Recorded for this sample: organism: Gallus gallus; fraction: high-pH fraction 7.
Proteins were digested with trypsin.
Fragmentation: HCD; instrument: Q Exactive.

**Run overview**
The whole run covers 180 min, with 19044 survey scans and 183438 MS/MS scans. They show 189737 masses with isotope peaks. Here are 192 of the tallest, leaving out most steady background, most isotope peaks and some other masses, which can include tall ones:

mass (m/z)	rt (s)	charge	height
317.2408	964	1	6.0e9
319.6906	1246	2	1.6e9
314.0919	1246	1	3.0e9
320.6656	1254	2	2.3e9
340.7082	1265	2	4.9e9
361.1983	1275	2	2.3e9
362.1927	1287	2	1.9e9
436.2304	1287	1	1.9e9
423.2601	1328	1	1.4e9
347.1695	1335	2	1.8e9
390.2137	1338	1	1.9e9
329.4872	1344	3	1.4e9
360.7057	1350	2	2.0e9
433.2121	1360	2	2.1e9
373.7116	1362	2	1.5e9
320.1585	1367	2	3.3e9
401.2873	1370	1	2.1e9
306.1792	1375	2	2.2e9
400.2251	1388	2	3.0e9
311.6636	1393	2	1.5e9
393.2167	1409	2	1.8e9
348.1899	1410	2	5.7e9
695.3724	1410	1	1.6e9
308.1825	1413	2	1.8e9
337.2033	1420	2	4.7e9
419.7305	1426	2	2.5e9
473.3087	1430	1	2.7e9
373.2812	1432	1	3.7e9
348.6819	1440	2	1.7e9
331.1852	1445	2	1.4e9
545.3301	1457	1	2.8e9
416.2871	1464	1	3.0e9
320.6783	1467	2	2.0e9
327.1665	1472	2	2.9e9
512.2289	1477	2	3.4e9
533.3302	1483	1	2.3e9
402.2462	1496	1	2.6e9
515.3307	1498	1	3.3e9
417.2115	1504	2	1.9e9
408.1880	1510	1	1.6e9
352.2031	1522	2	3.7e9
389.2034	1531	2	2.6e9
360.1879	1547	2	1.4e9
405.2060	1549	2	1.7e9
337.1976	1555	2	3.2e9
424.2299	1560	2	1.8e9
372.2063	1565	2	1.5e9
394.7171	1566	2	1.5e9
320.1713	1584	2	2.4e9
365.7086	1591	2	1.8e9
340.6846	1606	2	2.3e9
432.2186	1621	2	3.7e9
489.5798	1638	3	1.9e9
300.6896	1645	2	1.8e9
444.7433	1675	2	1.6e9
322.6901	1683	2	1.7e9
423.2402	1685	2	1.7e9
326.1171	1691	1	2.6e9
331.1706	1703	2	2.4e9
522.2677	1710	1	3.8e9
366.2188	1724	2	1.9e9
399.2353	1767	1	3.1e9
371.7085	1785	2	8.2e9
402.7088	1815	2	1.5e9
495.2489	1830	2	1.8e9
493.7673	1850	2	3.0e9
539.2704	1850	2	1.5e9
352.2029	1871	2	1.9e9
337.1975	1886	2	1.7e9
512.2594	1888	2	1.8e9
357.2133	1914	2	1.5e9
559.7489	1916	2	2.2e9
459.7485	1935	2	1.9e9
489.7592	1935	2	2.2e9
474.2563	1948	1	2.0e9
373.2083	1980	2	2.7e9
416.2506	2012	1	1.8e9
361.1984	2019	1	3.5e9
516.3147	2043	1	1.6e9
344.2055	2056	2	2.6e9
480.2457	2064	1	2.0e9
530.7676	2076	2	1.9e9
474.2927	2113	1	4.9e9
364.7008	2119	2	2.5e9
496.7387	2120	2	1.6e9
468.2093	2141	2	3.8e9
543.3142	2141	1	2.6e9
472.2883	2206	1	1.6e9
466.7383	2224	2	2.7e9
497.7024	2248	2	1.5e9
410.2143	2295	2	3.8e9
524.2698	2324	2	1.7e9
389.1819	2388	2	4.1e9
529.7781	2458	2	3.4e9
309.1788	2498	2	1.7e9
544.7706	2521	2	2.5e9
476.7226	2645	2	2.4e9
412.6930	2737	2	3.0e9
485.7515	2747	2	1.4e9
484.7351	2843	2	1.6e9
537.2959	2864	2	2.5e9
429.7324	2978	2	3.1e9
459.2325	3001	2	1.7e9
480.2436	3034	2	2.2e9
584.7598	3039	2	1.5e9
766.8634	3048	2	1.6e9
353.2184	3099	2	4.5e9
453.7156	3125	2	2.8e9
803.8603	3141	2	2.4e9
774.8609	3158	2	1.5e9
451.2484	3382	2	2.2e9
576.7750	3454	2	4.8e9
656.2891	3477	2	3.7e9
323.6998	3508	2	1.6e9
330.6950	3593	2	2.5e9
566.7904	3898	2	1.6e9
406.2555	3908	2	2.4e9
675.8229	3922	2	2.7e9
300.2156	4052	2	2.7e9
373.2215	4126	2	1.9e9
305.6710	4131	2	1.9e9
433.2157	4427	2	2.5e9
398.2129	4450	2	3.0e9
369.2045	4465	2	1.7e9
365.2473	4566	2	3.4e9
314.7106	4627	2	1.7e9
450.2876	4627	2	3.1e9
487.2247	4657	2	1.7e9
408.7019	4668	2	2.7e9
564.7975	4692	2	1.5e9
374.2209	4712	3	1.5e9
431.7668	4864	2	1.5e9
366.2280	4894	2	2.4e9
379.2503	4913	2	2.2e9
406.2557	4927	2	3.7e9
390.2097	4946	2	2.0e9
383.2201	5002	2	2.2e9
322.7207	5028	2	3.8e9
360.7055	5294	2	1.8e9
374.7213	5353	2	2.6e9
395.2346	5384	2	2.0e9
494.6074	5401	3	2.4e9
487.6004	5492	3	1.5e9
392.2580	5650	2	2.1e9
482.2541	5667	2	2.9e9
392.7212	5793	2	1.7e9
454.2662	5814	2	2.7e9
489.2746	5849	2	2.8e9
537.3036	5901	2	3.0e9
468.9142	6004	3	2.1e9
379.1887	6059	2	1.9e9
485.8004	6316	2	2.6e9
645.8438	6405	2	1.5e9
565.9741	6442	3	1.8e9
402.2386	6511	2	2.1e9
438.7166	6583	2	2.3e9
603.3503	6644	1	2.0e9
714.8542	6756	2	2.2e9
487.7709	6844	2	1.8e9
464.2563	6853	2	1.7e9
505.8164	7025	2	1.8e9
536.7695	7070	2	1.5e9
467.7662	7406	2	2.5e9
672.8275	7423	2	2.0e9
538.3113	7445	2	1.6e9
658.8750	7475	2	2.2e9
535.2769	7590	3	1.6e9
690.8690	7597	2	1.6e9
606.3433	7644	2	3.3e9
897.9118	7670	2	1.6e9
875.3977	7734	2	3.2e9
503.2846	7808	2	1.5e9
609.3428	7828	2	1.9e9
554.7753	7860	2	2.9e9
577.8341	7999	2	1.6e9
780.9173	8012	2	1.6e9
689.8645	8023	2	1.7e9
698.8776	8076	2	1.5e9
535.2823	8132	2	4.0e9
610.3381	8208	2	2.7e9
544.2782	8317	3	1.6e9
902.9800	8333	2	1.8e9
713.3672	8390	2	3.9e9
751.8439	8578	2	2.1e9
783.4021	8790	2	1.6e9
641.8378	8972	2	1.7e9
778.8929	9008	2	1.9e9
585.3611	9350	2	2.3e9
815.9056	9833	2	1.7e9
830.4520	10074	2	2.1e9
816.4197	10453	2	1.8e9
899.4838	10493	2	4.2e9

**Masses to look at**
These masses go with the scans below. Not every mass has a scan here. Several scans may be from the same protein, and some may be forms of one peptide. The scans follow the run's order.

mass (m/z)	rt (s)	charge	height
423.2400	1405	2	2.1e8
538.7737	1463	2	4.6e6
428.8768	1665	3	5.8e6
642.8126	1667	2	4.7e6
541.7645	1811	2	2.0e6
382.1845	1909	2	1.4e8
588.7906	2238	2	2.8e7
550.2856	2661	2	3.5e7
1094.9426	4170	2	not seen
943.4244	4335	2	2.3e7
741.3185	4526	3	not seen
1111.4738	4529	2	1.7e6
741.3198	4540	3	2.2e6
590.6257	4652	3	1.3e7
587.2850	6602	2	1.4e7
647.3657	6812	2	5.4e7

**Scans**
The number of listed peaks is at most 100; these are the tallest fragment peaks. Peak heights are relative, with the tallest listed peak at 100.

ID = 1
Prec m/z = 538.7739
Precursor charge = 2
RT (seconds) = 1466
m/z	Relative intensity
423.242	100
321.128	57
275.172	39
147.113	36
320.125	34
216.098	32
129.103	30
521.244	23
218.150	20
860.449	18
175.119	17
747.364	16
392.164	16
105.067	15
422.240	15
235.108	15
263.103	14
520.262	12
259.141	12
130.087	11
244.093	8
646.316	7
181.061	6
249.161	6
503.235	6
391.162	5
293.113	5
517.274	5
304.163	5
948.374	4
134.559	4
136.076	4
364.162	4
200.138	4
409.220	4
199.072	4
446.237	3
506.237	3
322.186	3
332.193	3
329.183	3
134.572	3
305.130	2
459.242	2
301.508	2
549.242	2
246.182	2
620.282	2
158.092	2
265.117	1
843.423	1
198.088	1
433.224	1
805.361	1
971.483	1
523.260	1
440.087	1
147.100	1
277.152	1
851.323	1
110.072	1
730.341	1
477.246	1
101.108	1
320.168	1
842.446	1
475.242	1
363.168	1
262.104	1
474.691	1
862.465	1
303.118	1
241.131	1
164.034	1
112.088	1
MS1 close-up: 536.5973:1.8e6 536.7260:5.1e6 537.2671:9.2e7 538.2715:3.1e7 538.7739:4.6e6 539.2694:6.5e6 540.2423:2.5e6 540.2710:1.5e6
Match: SQLTEANGQK at M+1, high
Source protein: Bromodomain PHD finger transcription factor (BPTF, A0A8V1AHH6)
Matched peaks:
m/z 101.108: imm. K
m/z 129.103: y1-H2O
m/z 130.087: y1-NH3
m/z 147.113: y1
m/z 198.088: b2-H2O
m/z 199.072: b2-NH3
m/z 216.098: b2
m/z 259.141: y5(2+)
m/z 275.172: y2
m/z 329.183: b3
m/z 332.193: y3
m/z 446.237: y4
m/z 517.274: y5
m/z 646.316: y6
m/z 730.341: y7-NH3
m/z 747.364: y7
m/z 842.446: y8-H2O
m/z 843.423: y8-NH3
m/z 860.449: y8
m/z 971.483: y9-NH3

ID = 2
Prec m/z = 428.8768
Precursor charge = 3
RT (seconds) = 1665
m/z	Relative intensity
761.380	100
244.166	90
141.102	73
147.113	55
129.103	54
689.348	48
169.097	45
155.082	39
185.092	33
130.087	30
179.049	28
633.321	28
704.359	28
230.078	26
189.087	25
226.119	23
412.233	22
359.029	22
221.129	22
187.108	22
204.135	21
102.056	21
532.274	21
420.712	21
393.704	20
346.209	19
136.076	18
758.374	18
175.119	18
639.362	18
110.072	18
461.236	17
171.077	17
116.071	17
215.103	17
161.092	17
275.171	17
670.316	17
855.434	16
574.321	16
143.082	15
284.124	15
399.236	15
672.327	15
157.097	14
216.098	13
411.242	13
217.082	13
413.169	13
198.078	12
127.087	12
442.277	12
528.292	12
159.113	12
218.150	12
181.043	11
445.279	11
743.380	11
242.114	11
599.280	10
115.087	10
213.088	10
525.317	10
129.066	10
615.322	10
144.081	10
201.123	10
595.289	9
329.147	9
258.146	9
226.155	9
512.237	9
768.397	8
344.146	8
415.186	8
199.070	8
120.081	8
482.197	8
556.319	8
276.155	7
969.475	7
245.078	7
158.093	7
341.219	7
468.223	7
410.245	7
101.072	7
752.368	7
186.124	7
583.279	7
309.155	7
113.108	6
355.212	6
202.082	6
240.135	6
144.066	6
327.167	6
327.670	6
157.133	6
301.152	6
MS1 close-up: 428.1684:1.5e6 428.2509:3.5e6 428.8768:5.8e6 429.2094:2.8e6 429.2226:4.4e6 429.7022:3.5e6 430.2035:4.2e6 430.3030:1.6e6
Match: VDTNSENLGHAK, high
Source protein: Bromodomain PHD finger transcription factor (BPTF, A0A8V1AHH6)
Matched peaks:
m/z 102.056: imm. E
m/z 110.072: imm. H
m/z 129.103: y1-H2O
m/z 130.087: y1-NH3
m/z 147.113: y1
m/z 187.108: a2
m/z 201.123: y2-NH3
m/z 215.103: b2
m/z 218.150: y2
m/z 355.212: y3
m/z 412.233: y4
m/z 413.169: b4-NH3
m/z 525.317: y5
m/z 639.362: y6
m/z 768.397: y7
m/z 855.434: y8
m/z 969.475: y9

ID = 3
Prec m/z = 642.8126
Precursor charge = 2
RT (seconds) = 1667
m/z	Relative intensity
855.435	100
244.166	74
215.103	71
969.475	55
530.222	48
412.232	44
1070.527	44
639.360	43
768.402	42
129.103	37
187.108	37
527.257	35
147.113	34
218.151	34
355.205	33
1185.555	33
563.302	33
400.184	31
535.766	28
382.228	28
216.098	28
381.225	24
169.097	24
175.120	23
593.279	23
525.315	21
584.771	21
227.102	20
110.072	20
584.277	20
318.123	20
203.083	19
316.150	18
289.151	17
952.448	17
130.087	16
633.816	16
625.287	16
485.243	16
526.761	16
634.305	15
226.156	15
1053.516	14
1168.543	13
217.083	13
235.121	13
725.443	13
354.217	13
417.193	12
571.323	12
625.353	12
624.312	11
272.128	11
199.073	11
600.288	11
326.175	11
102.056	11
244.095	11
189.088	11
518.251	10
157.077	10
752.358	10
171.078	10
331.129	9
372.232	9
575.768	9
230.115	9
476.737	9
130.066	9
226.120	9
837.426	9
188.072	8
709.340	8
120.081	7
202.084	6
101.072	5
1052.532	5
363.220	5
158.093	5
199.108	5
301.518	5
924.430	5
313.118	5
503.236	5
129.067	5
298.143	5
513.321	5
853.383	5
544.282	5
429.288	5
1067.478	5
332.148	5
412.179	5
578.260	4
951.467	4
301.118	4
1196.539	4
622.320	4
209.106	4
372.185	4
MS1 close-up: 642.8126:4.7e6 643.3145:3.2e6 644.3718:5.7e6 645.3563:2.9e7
The same neutral mass as scan 2, in a different charge state and at about the same time. Recurring here: scan 2's y1, y2, y4, y5, y6, y7, y8 and y9.
Match: VDTNSENLGHAK, high
Source protein: Bromodomain PHD finger transcription factor (BPTF, A0A8V1AHH6)
Matched peaks:
m/z 102.056: imm. E
m/z 110.072: imm. H
m/z 129.103: y1-H2O
m/z 130.087: y1-NH3
m/z 147.113: y1
m/z 187.108: a2
m/z 189.088: DT-CO internal
m/z 199.073: DT-H2O internal
m/z 202.084: NS internal
m/z 209.106: HA internal
m/z 215.103: b2
m/z 216.098: TN internal
m/z 217.083: DT internal
m/z 218.151: y2
m/z 244.095: EN internal
m/z 298.143: b3-H2O
m/z 316.150: b3
m/z 412.232: y4
m/z 485.243: y9(2+)
m/z 525.315: y5
m/z 526.761: y10-H2O(2+)
m/z 527.257: y10-NH3(2+)
m/z 535.766: y10(2+)
m/z 584.277: y11-H2O(2+)
m/z 584.771: y11-NH3(2+)
m/z 593.279: y11(2+)
m/z 634.305: p-NH3(2+)
m/z 639.360: y6
m/z 768.402: y7
m/z 837.426: y8-H2O
m/z 855.435: y8
m/z 951.467: y9-H2O
m/z 952.448: y9-NH3
m/z 969.475: y9
m/z 1067.478: b10
m/z 1070.527: y10
m/z 1185.555: y11

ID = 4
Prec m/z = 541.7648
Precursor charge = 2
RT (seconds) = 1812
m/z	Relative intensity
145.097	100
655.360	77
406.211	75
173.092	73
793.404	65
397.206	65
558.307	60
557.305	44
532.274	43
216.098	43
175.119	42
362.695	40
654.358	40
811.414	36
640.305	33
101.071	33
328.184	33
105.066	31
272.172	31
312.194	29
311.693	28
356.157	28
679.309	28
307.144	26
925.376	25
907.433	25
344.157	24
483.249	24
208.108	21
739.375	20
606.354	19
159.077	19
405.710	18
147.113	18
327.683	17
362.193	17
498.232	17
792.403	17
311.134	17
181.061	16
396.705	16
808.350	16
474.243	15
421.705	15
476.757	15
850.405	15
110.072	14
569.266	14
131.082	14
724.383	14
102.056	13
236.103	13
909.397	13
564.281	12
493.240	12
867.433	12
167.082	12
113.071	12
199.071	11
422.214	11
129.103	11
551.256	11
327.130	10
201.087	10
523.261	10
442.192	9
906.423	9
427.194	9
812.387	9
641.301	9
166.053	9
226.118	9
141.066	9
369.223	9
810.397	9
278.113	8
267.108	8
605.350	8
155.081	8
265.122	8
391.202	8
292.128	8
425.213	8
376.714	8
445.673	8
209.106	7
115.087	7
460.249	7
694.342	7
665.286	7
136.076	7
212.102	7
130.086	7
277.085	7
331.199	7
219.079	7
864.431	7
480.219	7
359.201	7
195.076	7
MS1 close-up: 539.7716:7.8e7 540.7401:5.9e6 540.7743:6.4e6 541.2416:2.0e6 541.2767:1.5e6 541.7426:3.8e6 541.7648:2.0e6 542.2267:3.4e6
Match: SQQVAAAAHEA, fairly high
Source protein: Bromodomain PHD finger transcription factor (BPTF, A0A8V1AHH6)
Matched peaks:
m/z 101.071: imm. Q
m/z 102.056: imm. E
m/z 110.072: imm. H
m/z 199.071: b2-NH3
m/z 201.087: y2-H2O
m/z 216.098: b2
m/z 327.130: b3-NH3
m/z 344.157: b3
m/z 356.157: y3
m/z 425.213: b4-H2O
m/z 427.194: y4
m/z 480.219: y5-H2O
m/z 498.232: y5
m/z 551.256: y6-H2O
m/z 569.266: y6
m/z 640.305: y7
m/z 739.375: y8
m/z 850.405: y9-NH3
m/z 864.431: b9
m/z 867.433: y9

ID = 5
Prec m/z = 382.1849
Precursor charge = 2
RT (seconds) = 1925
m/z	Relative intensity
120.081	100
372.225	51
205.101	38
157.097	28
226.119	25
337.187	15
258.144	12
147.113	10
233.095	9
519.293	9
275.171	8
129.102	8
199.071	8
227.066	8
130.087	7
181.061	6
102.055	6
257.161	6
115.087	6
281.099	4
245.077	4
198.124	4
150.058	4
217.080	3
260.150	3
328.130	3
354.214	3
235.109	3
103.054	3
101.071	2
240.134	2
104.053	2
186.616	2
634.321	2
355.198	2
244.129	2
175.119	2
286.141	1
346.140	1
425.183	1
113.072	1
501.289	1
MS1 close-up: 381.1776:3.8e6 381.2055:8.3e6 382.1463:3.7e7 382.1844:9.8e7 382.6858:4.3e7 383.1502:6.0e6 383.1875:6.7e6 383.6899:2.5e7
Match: DEFPAGK, low
Source protein: Uncharacterized protein YpeB (ypeB, P0AD41, Escherichia coli), if the peptide is right
Matched peaks:
m/z 102.055: imm. E
m/z 120.081: imm. F
m/z 129.102: y1-H2O
m/z 130.087: y1-NH3
m/z 147.113: y1
m/z 186.616: y4(2+)
m/z 217.080: a2
m/z 226.119: PAG internal
m/z 227.066: b2-H2O
m/z 245.077: b2
m/z 257.161: y3-H2O
m/z 258.144: y3-NH3
m/z 260.150: y5(2+)
m/z 275.171: y3
m/z 354.214: y4-H2O
m/z 355.198: y4-NH3
m/z 372.225: y4
m/z 519.293: y5

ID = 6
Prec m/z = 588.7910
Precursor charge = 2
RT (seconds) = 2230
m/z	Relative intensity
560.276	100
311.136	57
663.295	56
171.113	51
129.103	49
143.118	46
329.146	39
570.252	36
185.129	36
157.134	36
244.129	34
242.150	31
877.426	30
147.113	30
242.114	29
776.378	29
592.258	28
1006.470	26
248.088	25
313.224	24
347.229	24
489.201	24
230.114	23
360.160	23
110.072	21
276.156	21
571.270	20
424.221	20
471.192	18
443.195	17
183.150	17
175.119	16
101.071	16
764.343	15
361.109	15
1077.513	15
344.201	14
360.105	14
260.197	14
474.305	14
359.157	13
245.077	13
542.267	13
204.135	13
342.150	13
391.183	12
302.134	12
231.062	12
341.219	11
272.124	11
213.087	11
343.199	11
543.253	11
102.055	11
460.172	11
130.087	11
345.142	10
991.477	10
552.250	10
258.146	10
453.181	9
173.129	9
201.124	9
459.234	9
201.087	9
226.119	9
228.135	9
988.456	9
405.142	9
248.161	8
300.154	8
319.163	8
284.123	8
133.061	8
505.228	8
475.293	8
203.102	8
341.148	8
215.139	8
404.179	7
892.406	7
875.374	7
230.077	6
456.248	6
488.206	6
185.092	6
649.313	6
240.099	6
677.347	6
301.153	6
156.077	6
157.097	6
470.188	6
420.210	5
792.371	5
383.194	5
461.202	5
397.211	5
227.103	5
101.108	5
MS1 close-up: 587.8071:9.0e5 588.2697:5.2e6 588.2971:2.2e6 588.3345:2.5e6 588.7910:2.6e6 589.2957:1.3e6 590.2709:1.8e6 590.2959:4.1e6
Match: VAETLASNDEK, high
Source protein: Bromodomain PHD finger transcription factor (BPTF, A0A8V1AHH6)
Matched peaks:
m/z 101.108: imm. K
m/z 102.055: imm. E
m/z 129.103: y1-H2O
m/z 130.087: y1-NH3
m/z 143.118: a2
m/z 147.113: y1
m/z 171.113: b2
m/z 258.146: y2-H2O
m/z 276.156: y2
m/z 284.123: AET-H2O internal
m/z 300.154: b3
m/z 302.134: AET internal
m/z 383.194: b4-H2O
m/z 391.183: y3
m/z 505.228: y4
m/z 592.258: y5
m/z 663.295: y6
m/z 776.378: y7
m/z 877.426: y8
m/z 988.456: y9-H2O
m/z 1006.470: y9
m/z 1077.513: y10

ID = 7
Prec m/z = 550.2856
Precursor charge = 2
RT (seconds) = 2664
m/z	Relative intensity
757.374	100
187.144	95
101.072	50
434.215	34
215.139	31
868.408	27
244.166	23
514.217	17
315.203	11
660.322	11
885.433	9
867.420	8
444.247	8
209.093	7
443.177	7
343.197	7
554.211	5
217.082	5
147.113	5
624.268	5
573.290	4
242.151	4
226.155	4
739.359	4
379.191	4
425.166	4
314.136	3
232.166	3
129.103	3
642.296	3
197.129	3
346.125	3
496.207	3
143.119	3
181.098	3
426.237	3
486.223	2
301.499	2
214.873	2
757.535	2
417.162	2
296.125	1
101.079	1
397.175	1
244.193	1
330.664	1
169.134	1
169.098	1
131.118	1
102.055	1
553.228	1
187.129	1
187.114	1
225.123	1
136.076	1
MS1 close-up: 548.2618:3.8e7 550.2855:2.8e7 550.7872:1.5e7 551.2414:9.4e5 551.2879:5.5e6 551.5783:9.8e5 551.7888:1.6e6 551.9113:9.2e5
Match: TLQPSEEAPK, high
Source protein: Bromodomain PHD finger transcription factor (BPTF, A0A8V1AHH6)
Matched peaks:
m/z 101.072: imm. Q
m/z 102.055: imm. E
m/z 129.103: y1-H2O
m/z 147.113: y1
m/z 169.098: AP internal
m/z 187.144: a2
m/z 197.129: b2-H2O
m/z 215.139: b2
m/z 217.082: SE internal
m/z 226.155: y2-H2O
m/z 242.151: LQ internal
m/z 244.166: y2
m/z 296.125: PSE-H2O internal
m/z 314.136: PSE internal
m/z 315.203: y3
m/z 330.664: y6(2+)
m/z 343.197: b3
m/z 346.125: SEE internal
m/z 379.191: y7(2+)
m/z 417.162: SEEA internal
m/z 426.237: y4-H2O
m/z 434.215: y8-H2O(2+)
m/z 443.177: PSEE internal
m/z 444.247: y4
m/z 514.217: PSEEA internal
m/z 573.290: y5
m/z 660.322: y6
m/z 739.359: y7-H2O
m/z 757.374: y7
m/z 867.420: y8-H2O
m/z 868.408: y8-NH3
m/z 885.433: y8

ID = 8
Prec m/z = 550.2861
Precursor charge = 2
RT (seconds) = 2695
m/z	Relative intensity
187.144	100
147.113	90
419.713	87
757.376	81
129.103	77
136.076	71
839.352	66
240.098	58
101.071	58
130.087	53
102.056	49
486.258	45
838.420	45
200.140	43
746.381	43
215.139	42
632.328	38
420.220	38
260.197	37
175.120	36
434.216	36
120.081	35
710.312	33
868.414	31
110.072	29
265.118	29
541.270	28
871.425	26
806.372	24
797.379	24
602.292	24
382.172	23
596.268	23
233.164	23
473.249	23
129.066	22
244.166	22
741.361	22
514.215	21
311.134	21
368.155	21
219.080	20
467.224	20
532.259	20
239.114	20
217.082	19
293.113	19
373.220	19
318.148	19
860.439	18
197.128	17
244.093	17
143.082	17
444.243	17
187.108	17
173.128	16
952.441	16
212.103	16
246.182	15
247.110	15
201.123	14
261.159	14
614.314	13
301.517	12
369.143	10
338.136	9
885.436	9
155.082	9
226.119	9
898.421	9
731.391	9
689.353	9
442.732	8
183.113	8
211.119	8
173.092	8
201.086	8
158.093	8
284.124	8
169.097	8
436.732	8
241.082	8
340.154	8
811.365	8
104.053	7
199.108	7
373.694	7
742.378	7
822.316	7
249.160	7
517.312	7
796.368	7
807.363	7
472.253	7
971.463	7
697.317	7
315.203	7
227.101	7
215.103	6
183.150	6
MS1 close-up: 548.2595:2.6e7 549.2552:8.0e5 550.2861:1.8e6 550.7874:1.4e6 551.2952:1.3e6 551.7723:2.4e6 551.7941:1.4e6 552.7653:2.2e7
Same precursor as scan 7. Shared peaks include scan 7's b2, y1, y2, y3, y4, y7 and y8.
Match: TLQPSEEAPK, high
Source protein: Bromodomain PHD finger transcription factor (BPTF, A0A8V1AHH6)
Matched peaks:
m/z 101.071: imm. Q
m/z 102.056: imm. E
m/z 129.103: y1-H2O
m/z 130.087: y1-NH3
m/z 147.113: y1
m/z 187.144: a2
m/z 197.128: b2-H2O
m/z 215.139: b2
m/z 244.166: y2
m/z 315.203: y3
m/z 434.216: y8-H2O(2+)
m/z 444.243: y4
m/z 514.215: PSEEA internal
m/z 757.376: y7
m/z 868.414: y8-NH3
m/z 885.436: y8

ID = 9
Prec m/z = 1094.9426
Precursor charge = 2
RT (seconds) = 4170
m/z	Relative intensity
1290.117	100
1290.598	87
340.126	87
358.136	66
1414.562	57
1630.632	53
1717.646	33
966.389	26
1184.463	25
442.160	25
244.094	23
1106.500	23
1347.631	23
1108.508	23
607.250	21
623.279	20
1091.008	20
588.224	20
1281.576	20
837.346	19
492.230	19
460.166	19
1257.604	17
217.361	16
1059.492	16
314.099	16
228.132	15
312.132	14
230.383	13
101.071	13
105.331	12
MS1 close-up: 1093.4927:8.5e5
Match: ENNLSSETESMETEDTEDK at M+1, high
Source protein: Bromodomain PHD finger transcription factor (BPTF, A0A8V1AHH6)
Matched peaks:
m/z 228.132: NL internal
m/z 244.094: b2
m/z 340.126: b3-H2O
m/z 358.136: b3
m/z 492.230: y4
m/z 607.250: y5
m/z 837.346: y7
m/z 966.389: y8
m/z 1184.463: y10
m/z 1414.562: y12
m/z 1630.632: y14
m/z 1717.646: y15

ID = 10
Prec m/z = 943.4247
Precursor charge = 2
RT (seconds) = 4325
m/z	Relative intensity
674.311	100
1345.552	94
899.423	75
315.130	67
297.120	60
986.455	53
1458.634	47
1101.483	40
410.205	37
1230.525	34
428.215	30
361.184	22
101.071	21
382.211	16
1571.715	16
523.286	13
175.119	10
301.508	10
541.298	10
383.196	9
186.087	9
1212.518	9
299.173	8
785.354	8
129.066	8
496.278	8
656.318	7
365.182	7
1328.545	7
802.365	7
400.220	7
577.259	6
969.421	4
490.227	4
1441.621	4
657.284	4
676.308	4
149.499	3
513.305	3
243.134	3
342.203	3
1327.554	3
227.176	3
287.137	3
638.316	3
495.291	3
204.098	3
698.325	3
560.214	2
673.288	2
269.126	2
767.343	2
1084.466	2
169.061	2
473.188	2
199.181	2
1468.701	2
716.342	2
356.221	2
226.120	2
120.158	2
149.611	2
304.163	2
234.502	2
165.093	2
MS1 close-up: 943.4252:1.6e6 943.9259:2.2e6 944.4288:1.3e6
Match: EGQLLDEDSPQPSEGER, high
Source protein: Bromodomain PHD finger transcription factor (BPTF, A0A8V1AHH6)
Matched peaks:
m/z 101.071: imm. Q
m/z 169.061: b2-H2O
m/z 175.119: y1
m/z 186.087: GQ internal
m/z 199.181: LL-CO internal
m/z 226.120: PQ internal
m/z 227.176: LL internal
m/z 287.137: a3
m/z 297.120: b3-H2O
m/z 299.173: GQL internal
m/z 304.163: y2
m/z 315.130: b3
m/z 342.203: LLD internal
m/z 361.184: y3
m/z 400.220: a4
m/z 410.205: b4-H2O
m/z 428.215: b4
m/z 473.188: LDED internal
m/z 490.227: y4
m/z 513.305: a5
m/z 523.286: b5-H2O
m/z 541.298: b5
m/z 577.259: y5
m/z 638.316: b6-H2O
m/z 657.284: y6-NH3
m/z 674.311: y6
m/z 802.365: y7
m/z 899.423: y8
m/z 969.421: b9-H2O
m/z 986.455: y9
m/z 1101.483: y10
m/z 1230.525: y11
m/z 1345.552: y12
m/z 1441.621: y13-NH3
m/z 1458.634: y13
m/z 1571.715: y14

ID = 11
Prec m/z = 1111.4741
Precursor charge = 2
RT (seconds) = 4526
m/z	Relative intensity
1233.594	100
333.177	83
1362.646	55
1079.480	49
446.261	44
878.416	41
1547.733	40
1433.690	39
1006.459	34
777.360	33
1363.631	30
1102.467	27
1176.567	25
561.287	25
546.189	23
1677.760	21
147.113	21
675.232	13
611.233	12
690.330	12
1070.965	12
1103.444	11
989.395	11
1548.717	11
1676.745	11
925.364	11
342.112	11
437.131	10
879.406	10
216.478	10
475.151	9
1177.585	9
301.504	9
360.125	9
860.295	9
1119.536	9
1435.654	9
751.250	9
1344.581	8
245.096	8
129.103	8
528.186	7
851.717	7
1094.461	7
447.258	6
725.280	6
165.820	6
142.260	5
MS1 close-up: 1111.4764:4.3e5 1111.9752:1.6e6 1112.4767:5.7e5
Match: M[Oxidation]PDDAENAEGGLQTSEDIGEK, high
Source protein: Bromodomain PHD finger transcription factor (BPTF, A0A8V1AHH6)
Matched peaks:
m/z 129.103: y1-H2O
m/z 147.113: y1
m/z 245.096: b2
m/z 333.177: y3
m/z 342.112: b3-H2O
m/z 360.125: b3
m/z 446.261: y4
m/z 475.151: b4
m/z 528.186: b5-H2O
m/z 546.189: b5
m/z 561.287: y5
m/z 611.233: b6-CH4SO
m/z 675.232: b6
m/z 690.330: y6
m/z 777.360: y7
m/z 860.295: b8
m/z 878.416: y8
m/z 1006.459: y9
m/z 1079.480: p-CH4SO(2+)
m/z 1102.467: p-H2O(2+)
m/z 1119.536: y10
m/z 1176.567: y11
m/z 1233.594: y12
m/z 1362.646: y13
m/z 1433.690: y14
m/z 1547.733: y15
m/z 1676.745: y16
m/z 1677.760: y16 iso1

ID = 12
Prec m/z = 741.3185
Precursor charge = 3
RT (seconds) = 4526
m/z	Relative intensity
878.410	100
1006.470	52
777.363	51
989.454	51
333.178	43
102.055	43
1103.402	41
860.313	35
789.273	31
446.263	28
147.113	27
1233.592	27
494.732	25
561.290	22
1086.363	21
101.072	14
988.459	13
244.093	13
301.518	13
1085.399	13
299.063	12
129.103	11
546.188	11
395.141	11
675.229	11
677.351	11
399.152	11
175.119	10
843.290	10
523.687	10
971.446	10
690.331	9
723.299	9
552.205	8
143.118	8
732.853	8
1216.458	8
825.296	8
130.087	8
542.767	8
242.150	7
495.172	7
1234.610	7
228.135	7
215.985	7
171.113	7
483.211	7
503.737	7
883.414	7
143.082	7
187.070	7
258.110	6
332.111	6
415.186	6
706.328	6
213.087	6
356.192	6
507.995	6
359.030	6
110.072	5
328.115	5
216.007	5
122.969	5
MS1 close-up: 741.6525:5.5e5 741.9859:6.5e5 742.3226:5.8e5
The same neutral mass as scan 11, in a different charge state and at about the same time. The peaks in common include that scan's y3, y4, y5, y6, y7, y8, y9 and y12.
Match: M[Oxidation]PDDAENAEGGLQTSEDIGEK, high
Source protein: Bromodomain PHD finger transcription factor (BPTF, A0A8V1AHH6)
Matched peaks:
m/z 101.072: imm. Q
m/z 102.055: imm. E
m/z 129.103: y1-H2O
m/z 130.087: y1-NH3
m/z 143.118: GL-CO internal
m/z 147.113: y1
m/z 171.113: GL internal
m/z 187.070: DA internal
m/z 213.087: PD internal
m/z 228.135: GGL internal
m/z 242.150: LQ internal
m/z 244.093: EN internal
m/z 258.110: AEG internal
m/z 328.115: PDD internal
m/z 332.111: SED internal
m/z 333.178: y3
m/z 356.192: GGLQ internal
m/z 399.152: PDDA internal
m/z 415.186: EDIG internal
m/z 446.263: y4
m/z 494.732: y9-H2O(2+)
m/z 503.737: y9(2+)
m/z 546.188: b5
m/z 561.290: y5
m/z 675.229: b6
m/z 690.331: y6
m/z 777.363: y7
m/z 789.273: b7
m/z 843.290: b8-NH3
m/z 860.313: b8
m/z 878.410: y8
m/z 988.459: y9-H2O
m/z 989.454: y9-NH3
m/z 1006.470: y9
m/z 1085.399: b11-H2O
m/z 1086.363: b11-NH3
m/z 1103.402: b11
m/z 1233.592: y12

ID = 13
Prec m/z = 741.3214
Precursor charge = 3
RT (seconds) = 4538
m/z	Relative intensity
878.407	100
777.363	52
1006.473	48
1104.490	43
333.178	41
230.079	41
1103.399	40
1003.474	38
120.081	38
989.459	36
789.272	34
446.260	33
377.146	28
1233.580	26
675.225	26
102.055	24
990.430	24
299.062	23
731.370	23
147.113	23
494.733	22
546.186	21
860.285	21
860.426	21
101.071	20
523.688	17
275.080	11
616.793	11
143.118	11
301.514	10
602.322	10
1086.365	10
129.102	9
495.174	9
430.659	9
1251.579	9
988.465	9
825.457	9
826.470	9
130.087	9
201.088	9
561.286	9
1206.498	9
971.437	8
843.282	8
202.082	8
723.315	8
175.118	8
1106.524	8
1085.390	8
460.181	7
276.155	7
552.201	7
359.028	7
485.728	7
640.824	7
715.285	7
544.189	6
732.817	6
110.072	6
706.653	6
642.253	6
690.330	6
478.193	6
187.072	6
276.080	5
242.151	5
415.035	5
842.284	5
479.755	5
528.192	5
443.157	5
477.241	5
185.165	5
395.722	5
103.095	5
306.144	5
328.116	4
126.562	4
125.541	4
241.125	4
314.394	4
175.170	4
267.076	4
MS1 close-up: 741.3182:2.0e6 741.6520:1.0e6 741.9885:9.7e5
The same precursor as scan 12 and at about the same time. Shared peaks include scan 12's y3, y4, y5, y6, y7, y8, y9 and y12.
Match: M[Oxidation]PDDAENAEGGLQTSEDIGEK, high
Source protein: Bromodomain PHD finger transcription factor (BPTF, A0A8V1AHH6)
Matched peaks:
m/z 101.071: imm. Q
m/z 102.055: imm. E
m/z 129.102: y1-H2O
m/z 130.087: y1-NH3
m/z 147.113: y1
m/z 187.072: DA internal
m/z 201.088: AE internal
m/z 242.151: LQ internal
m/z 276.155: y2
m/z 328.116: PDD internal
m/z 333.178: y3
m/z 446.260: y4
m/z 494.733: y9-H2O(2+)
m/z 528.192: PDDAE internal
m/z 546.186: b5
m/z 561.286: y5
m/z 675.225: b6
m/z 690.330: y6
m/z 777.363: y7
m/z 789.272: b7
m/z 843.282: b8-NH3
m/z 878.407: y8
m/z 988.465: y9-H2O
m/z 1006.473: y9
m/z 1085.390: b11-H2O
m/z 1086.365: b11-NH3
m/z 1103.399: b11
m/z 1233.580: y12

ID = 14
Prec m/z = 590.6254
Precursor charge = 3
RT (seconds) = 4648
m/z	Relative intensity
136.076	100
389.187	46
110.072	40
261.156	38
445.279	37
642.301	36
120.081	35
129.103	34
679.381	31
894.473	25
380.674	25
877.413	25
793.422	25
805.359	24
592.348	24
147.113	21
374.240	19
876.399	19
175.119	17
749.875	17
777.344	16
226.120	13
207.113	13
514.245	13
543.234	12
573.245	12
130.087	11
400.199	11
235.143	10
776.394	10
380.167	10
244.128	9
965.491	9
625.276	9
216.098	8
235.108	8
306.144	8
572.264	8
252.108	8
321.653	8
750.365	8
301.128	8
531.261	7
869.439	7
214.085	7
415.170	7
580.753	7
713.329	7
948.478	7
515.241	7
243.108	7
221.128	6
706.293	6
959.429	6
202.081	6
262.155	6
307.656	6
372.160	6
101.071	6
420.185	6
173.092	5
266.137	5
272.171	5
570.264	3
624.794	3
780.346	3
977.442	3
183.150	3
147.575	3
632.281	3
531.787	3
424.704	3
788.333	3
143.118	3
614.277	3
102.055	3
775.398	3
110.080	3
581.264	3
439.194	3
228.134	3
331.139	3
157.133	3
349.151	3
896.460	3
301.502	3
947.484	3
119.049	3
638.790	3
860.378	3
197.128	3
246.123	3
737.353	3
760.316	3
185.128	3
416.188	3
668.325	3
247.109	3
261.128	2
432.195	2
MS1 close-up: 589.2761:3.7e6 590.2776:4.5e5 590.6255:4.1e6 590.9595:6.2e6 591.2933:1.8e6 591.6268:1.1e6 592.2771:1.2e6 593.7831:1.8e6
Match: VYHNQYATNSFALNK, high
Source protein: Bromodomain PHD finger transcription factor (BPTF, A0A8V1AHH6)
Matched peaks:
m/z 101.071: imm. Q
m/z 110.072: imm. H
m/z 120.081: imm. F
m/z 129.103: y1-H2O
m/z 130.087: y1-NH3
m/z 136.076: imm. Y
m/z 147.113: y1
m/z 157.133: AL-CO internal
m/z 173.092: AT internal
m/z 185.128: AL internal
m/z 202.081: NS internal
m/z 207.113: YA-CO internal
m/z 216.098: TN internal
m/z 228.134: LN internal
m/z 235.108: YA internal
m/z 235.143: a2
m/z 243.108: NQ internal
m/z 244.128: y2-NH3
m/z 252.108: HN internal
m/z 261.156: y2
m/z 301.128: YH internal
m/z 306.144: SFA internal
m/z 321.653: b5(2+)
m/z 331.139: NSF-H2O internal
m/z 349.151: NSF internal
m/z 374.240: y3
m/z 380.167: HNQ internal
m/z 400.199: b3
m/z 445.279: y4
m/z 514.245: b4
m/z 543.234: YHNQ internal
m/z 580.753: b10-H2O(2+)
m/z 592.348: y5
m/z 625.276: b5-NH3
m/z 642.301: b5
m/z 679.381: y6
m/z 775.398: y7-H2O
m/z 776.394: y7-NH3
m/z 788.333: b6-NH3
m/z 793.422: y7
m/z 805.359: b6
m/z 876.399: b7
m/z 894.473: y8
m/z 947.484: y9-H2O
m/z 948.478: y9-NH3
m/z 959.429: b8-H2O
m/z 965.491: y9
m/z 977.442: b8

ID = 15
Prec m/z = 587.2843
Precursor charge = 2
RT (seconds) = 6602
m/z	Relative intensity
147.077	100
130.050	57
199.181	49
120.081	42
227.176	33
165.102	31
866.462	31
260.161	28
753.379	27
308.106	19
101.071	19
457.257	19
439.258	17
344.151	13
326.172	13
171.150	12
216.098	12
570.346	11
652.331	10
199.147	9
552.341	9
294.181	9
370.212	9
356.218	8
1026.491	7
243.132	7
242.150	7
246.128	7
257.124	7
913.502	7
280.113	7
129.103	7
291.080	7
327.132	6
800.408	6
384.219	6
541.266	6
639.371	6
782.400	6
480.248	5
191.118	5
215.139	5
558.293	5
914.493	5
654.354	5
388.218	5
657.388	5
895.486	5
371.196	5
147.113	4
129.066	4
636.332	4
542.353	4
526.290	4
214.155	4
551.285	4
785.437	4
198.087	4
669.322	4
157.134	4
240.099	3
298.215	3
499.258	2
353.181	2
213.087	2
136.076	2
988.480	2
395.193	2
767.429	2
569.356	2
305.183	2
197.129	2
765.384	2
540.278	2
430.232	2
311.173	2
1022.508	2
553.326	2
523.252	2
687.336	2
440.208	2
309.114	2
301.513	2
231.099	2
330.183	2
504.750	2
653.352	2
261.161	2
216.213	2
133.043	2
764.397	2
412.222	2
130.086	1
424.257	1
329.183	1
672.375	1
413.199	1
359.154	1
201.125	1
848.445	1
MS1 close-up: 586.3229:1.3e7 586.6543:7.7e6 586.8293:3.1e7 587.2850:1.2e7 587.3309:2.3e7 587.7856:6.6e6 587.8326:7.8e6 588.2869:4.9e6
Match: FC[Carbamidomethyl]LTTAGEFK, high
Source protein: Bromodomain PHD finger transcription factor (BPTF, A0A8V1AHH6)
Matched peaks:
m/z 120.081: imm. F
m/z 129.103: y1-H2O
m/z 130.086: y1-NH3
m/z 133.043: imm. C(cam)
m/z 147.113: y1
m/z 280.113: a2
m/z 294.181: y2
m/z 308.106: b2
m/z 480.248: y4
m/z 504.750: y9-H2O(2+)
m/z 551.285: y5
m/z 652.331: y6
m/z 753.379: y7
m/z 848.445: y8-H2O
m/z 866.462: y8
m/z 1026.491: y9

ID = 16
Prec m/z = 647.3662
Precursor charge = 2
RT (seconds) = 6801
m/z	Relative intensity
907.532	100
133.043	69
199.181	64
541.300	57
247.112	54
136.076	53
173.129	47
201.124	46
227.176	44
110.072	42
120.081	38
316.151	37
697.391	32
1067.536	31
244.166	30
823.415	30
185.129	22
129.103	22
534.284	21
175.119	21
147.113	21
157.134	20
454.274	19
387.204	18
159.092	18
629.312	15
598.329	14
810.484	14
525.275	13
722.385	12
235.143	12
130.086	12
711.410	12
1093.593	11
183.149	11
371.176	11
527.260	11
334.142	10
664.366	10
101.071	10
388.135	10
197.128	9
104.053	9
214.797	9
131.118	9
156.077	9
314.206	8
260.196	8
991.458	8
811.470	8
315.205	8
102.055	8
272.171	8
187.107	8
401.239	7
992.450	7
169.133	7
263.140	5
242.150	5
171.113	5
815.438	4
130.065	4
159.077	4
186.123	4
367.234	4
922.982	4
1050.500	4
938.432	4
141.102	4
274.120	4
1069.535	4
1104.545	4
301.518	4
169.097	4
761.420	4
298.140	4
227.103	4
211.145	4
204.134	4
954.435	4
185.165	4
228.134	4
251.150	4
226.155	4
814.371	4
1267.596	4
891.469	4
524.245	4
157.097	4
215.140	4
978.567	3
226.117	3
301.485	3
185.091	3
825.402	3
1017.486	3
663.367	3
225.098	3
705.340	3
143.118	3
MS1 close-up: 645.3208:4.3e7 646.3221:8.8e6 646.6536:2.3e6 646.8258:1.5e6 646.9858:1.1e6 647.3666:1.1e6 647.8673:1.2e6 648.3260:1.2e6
Match: IIC[Carbamidomethyl]PIGVPEAPK, high
Source protein: Bromodomain PHD finger transcription factor (BPTF, A0A8V1AHH6)
Matched peaks:
m/z 102.055: imm. E
m/z 129.103: y1-H2O
m/z 130.086: y1-NH3
m/z 133.043: imm. C(cam)
m/z 147.113: y1
m/z 199.181: a2
m/z 226.155: y2-H2O
m/z 227.176: b2
m/z 244.166: y2
m/z 298.140: PEA internal
m/z 315.205: y3
m/z 367.234: PIGV internal
m/z 371.176: IC[Carbamidomethyl]P internal
m/z 387.204: b3
m/z 454.274: y9(2+)
m/z 525.275: y10-H2O(2+)
m/z 534.284: y10(2+)
m/z 541.300: y5
m/z 697.391: y7
m/z 810.484: y8
m/z 907.532: y9

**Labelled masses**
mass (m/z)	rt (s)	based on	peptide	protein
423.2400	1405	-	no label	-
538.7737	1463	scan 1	SQLTEANGQK at M+1	BPTF
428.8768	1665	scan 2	VDTNSENLGHAK	BPTF
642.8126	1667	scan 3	VDTNSENLGHAK	BPTF
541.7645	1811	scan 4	SQQVAAAAHEA	BPTF
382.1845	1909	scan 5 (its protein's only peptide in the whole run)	DEFPAGK (uncertain)	ypeB, if the peptide is right (rests on one peptide)
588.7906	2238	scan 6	VAETLASNDEK	BPTF
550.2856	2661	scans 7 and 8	TLQPSEEAPK	BPTF
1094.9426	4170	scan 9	ENNLSSETESMETEDTEDK at M+1	BPTF
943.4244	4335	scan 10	EGQLLDEDSPQPSEGER	BPTF
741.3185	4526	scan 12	M[Oxidation]PDDAENAEGGLQTSEDIGEK	BPTF
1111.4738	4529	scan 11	M[Oxidation]PDDAENAEGGLQTSEDIGEK	BPTF
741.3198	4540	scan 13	M[Oxidation]PDDAENAEGGLQTSEDIGEK	BPTF
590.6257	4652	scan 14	VYHNQYATNSFALNK	BPTF
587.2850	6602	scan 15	FC[Carbamidomethyl]LTTAGEFK	BPTF
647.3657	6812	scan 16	IIC[Carbamidomethyl]PIGVPEAPK	BPTF

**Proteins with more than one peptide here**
- Scans 1, 2, 3, 4, 6, 7, 8, 9, 10, 11, 12, 13, 14, 15 and 16: 11 peptides of Bromodomain PHD finger transcription factor (BPTF, A0A8V1AHH6). These scans cover residues 583-603, 640-650, 698-712, 729-738, 969-980, 1151-1167, 1355-1364, 1502-1511, 1542-1560, 1623-1633 and 1862-1873 of its 3056 residues.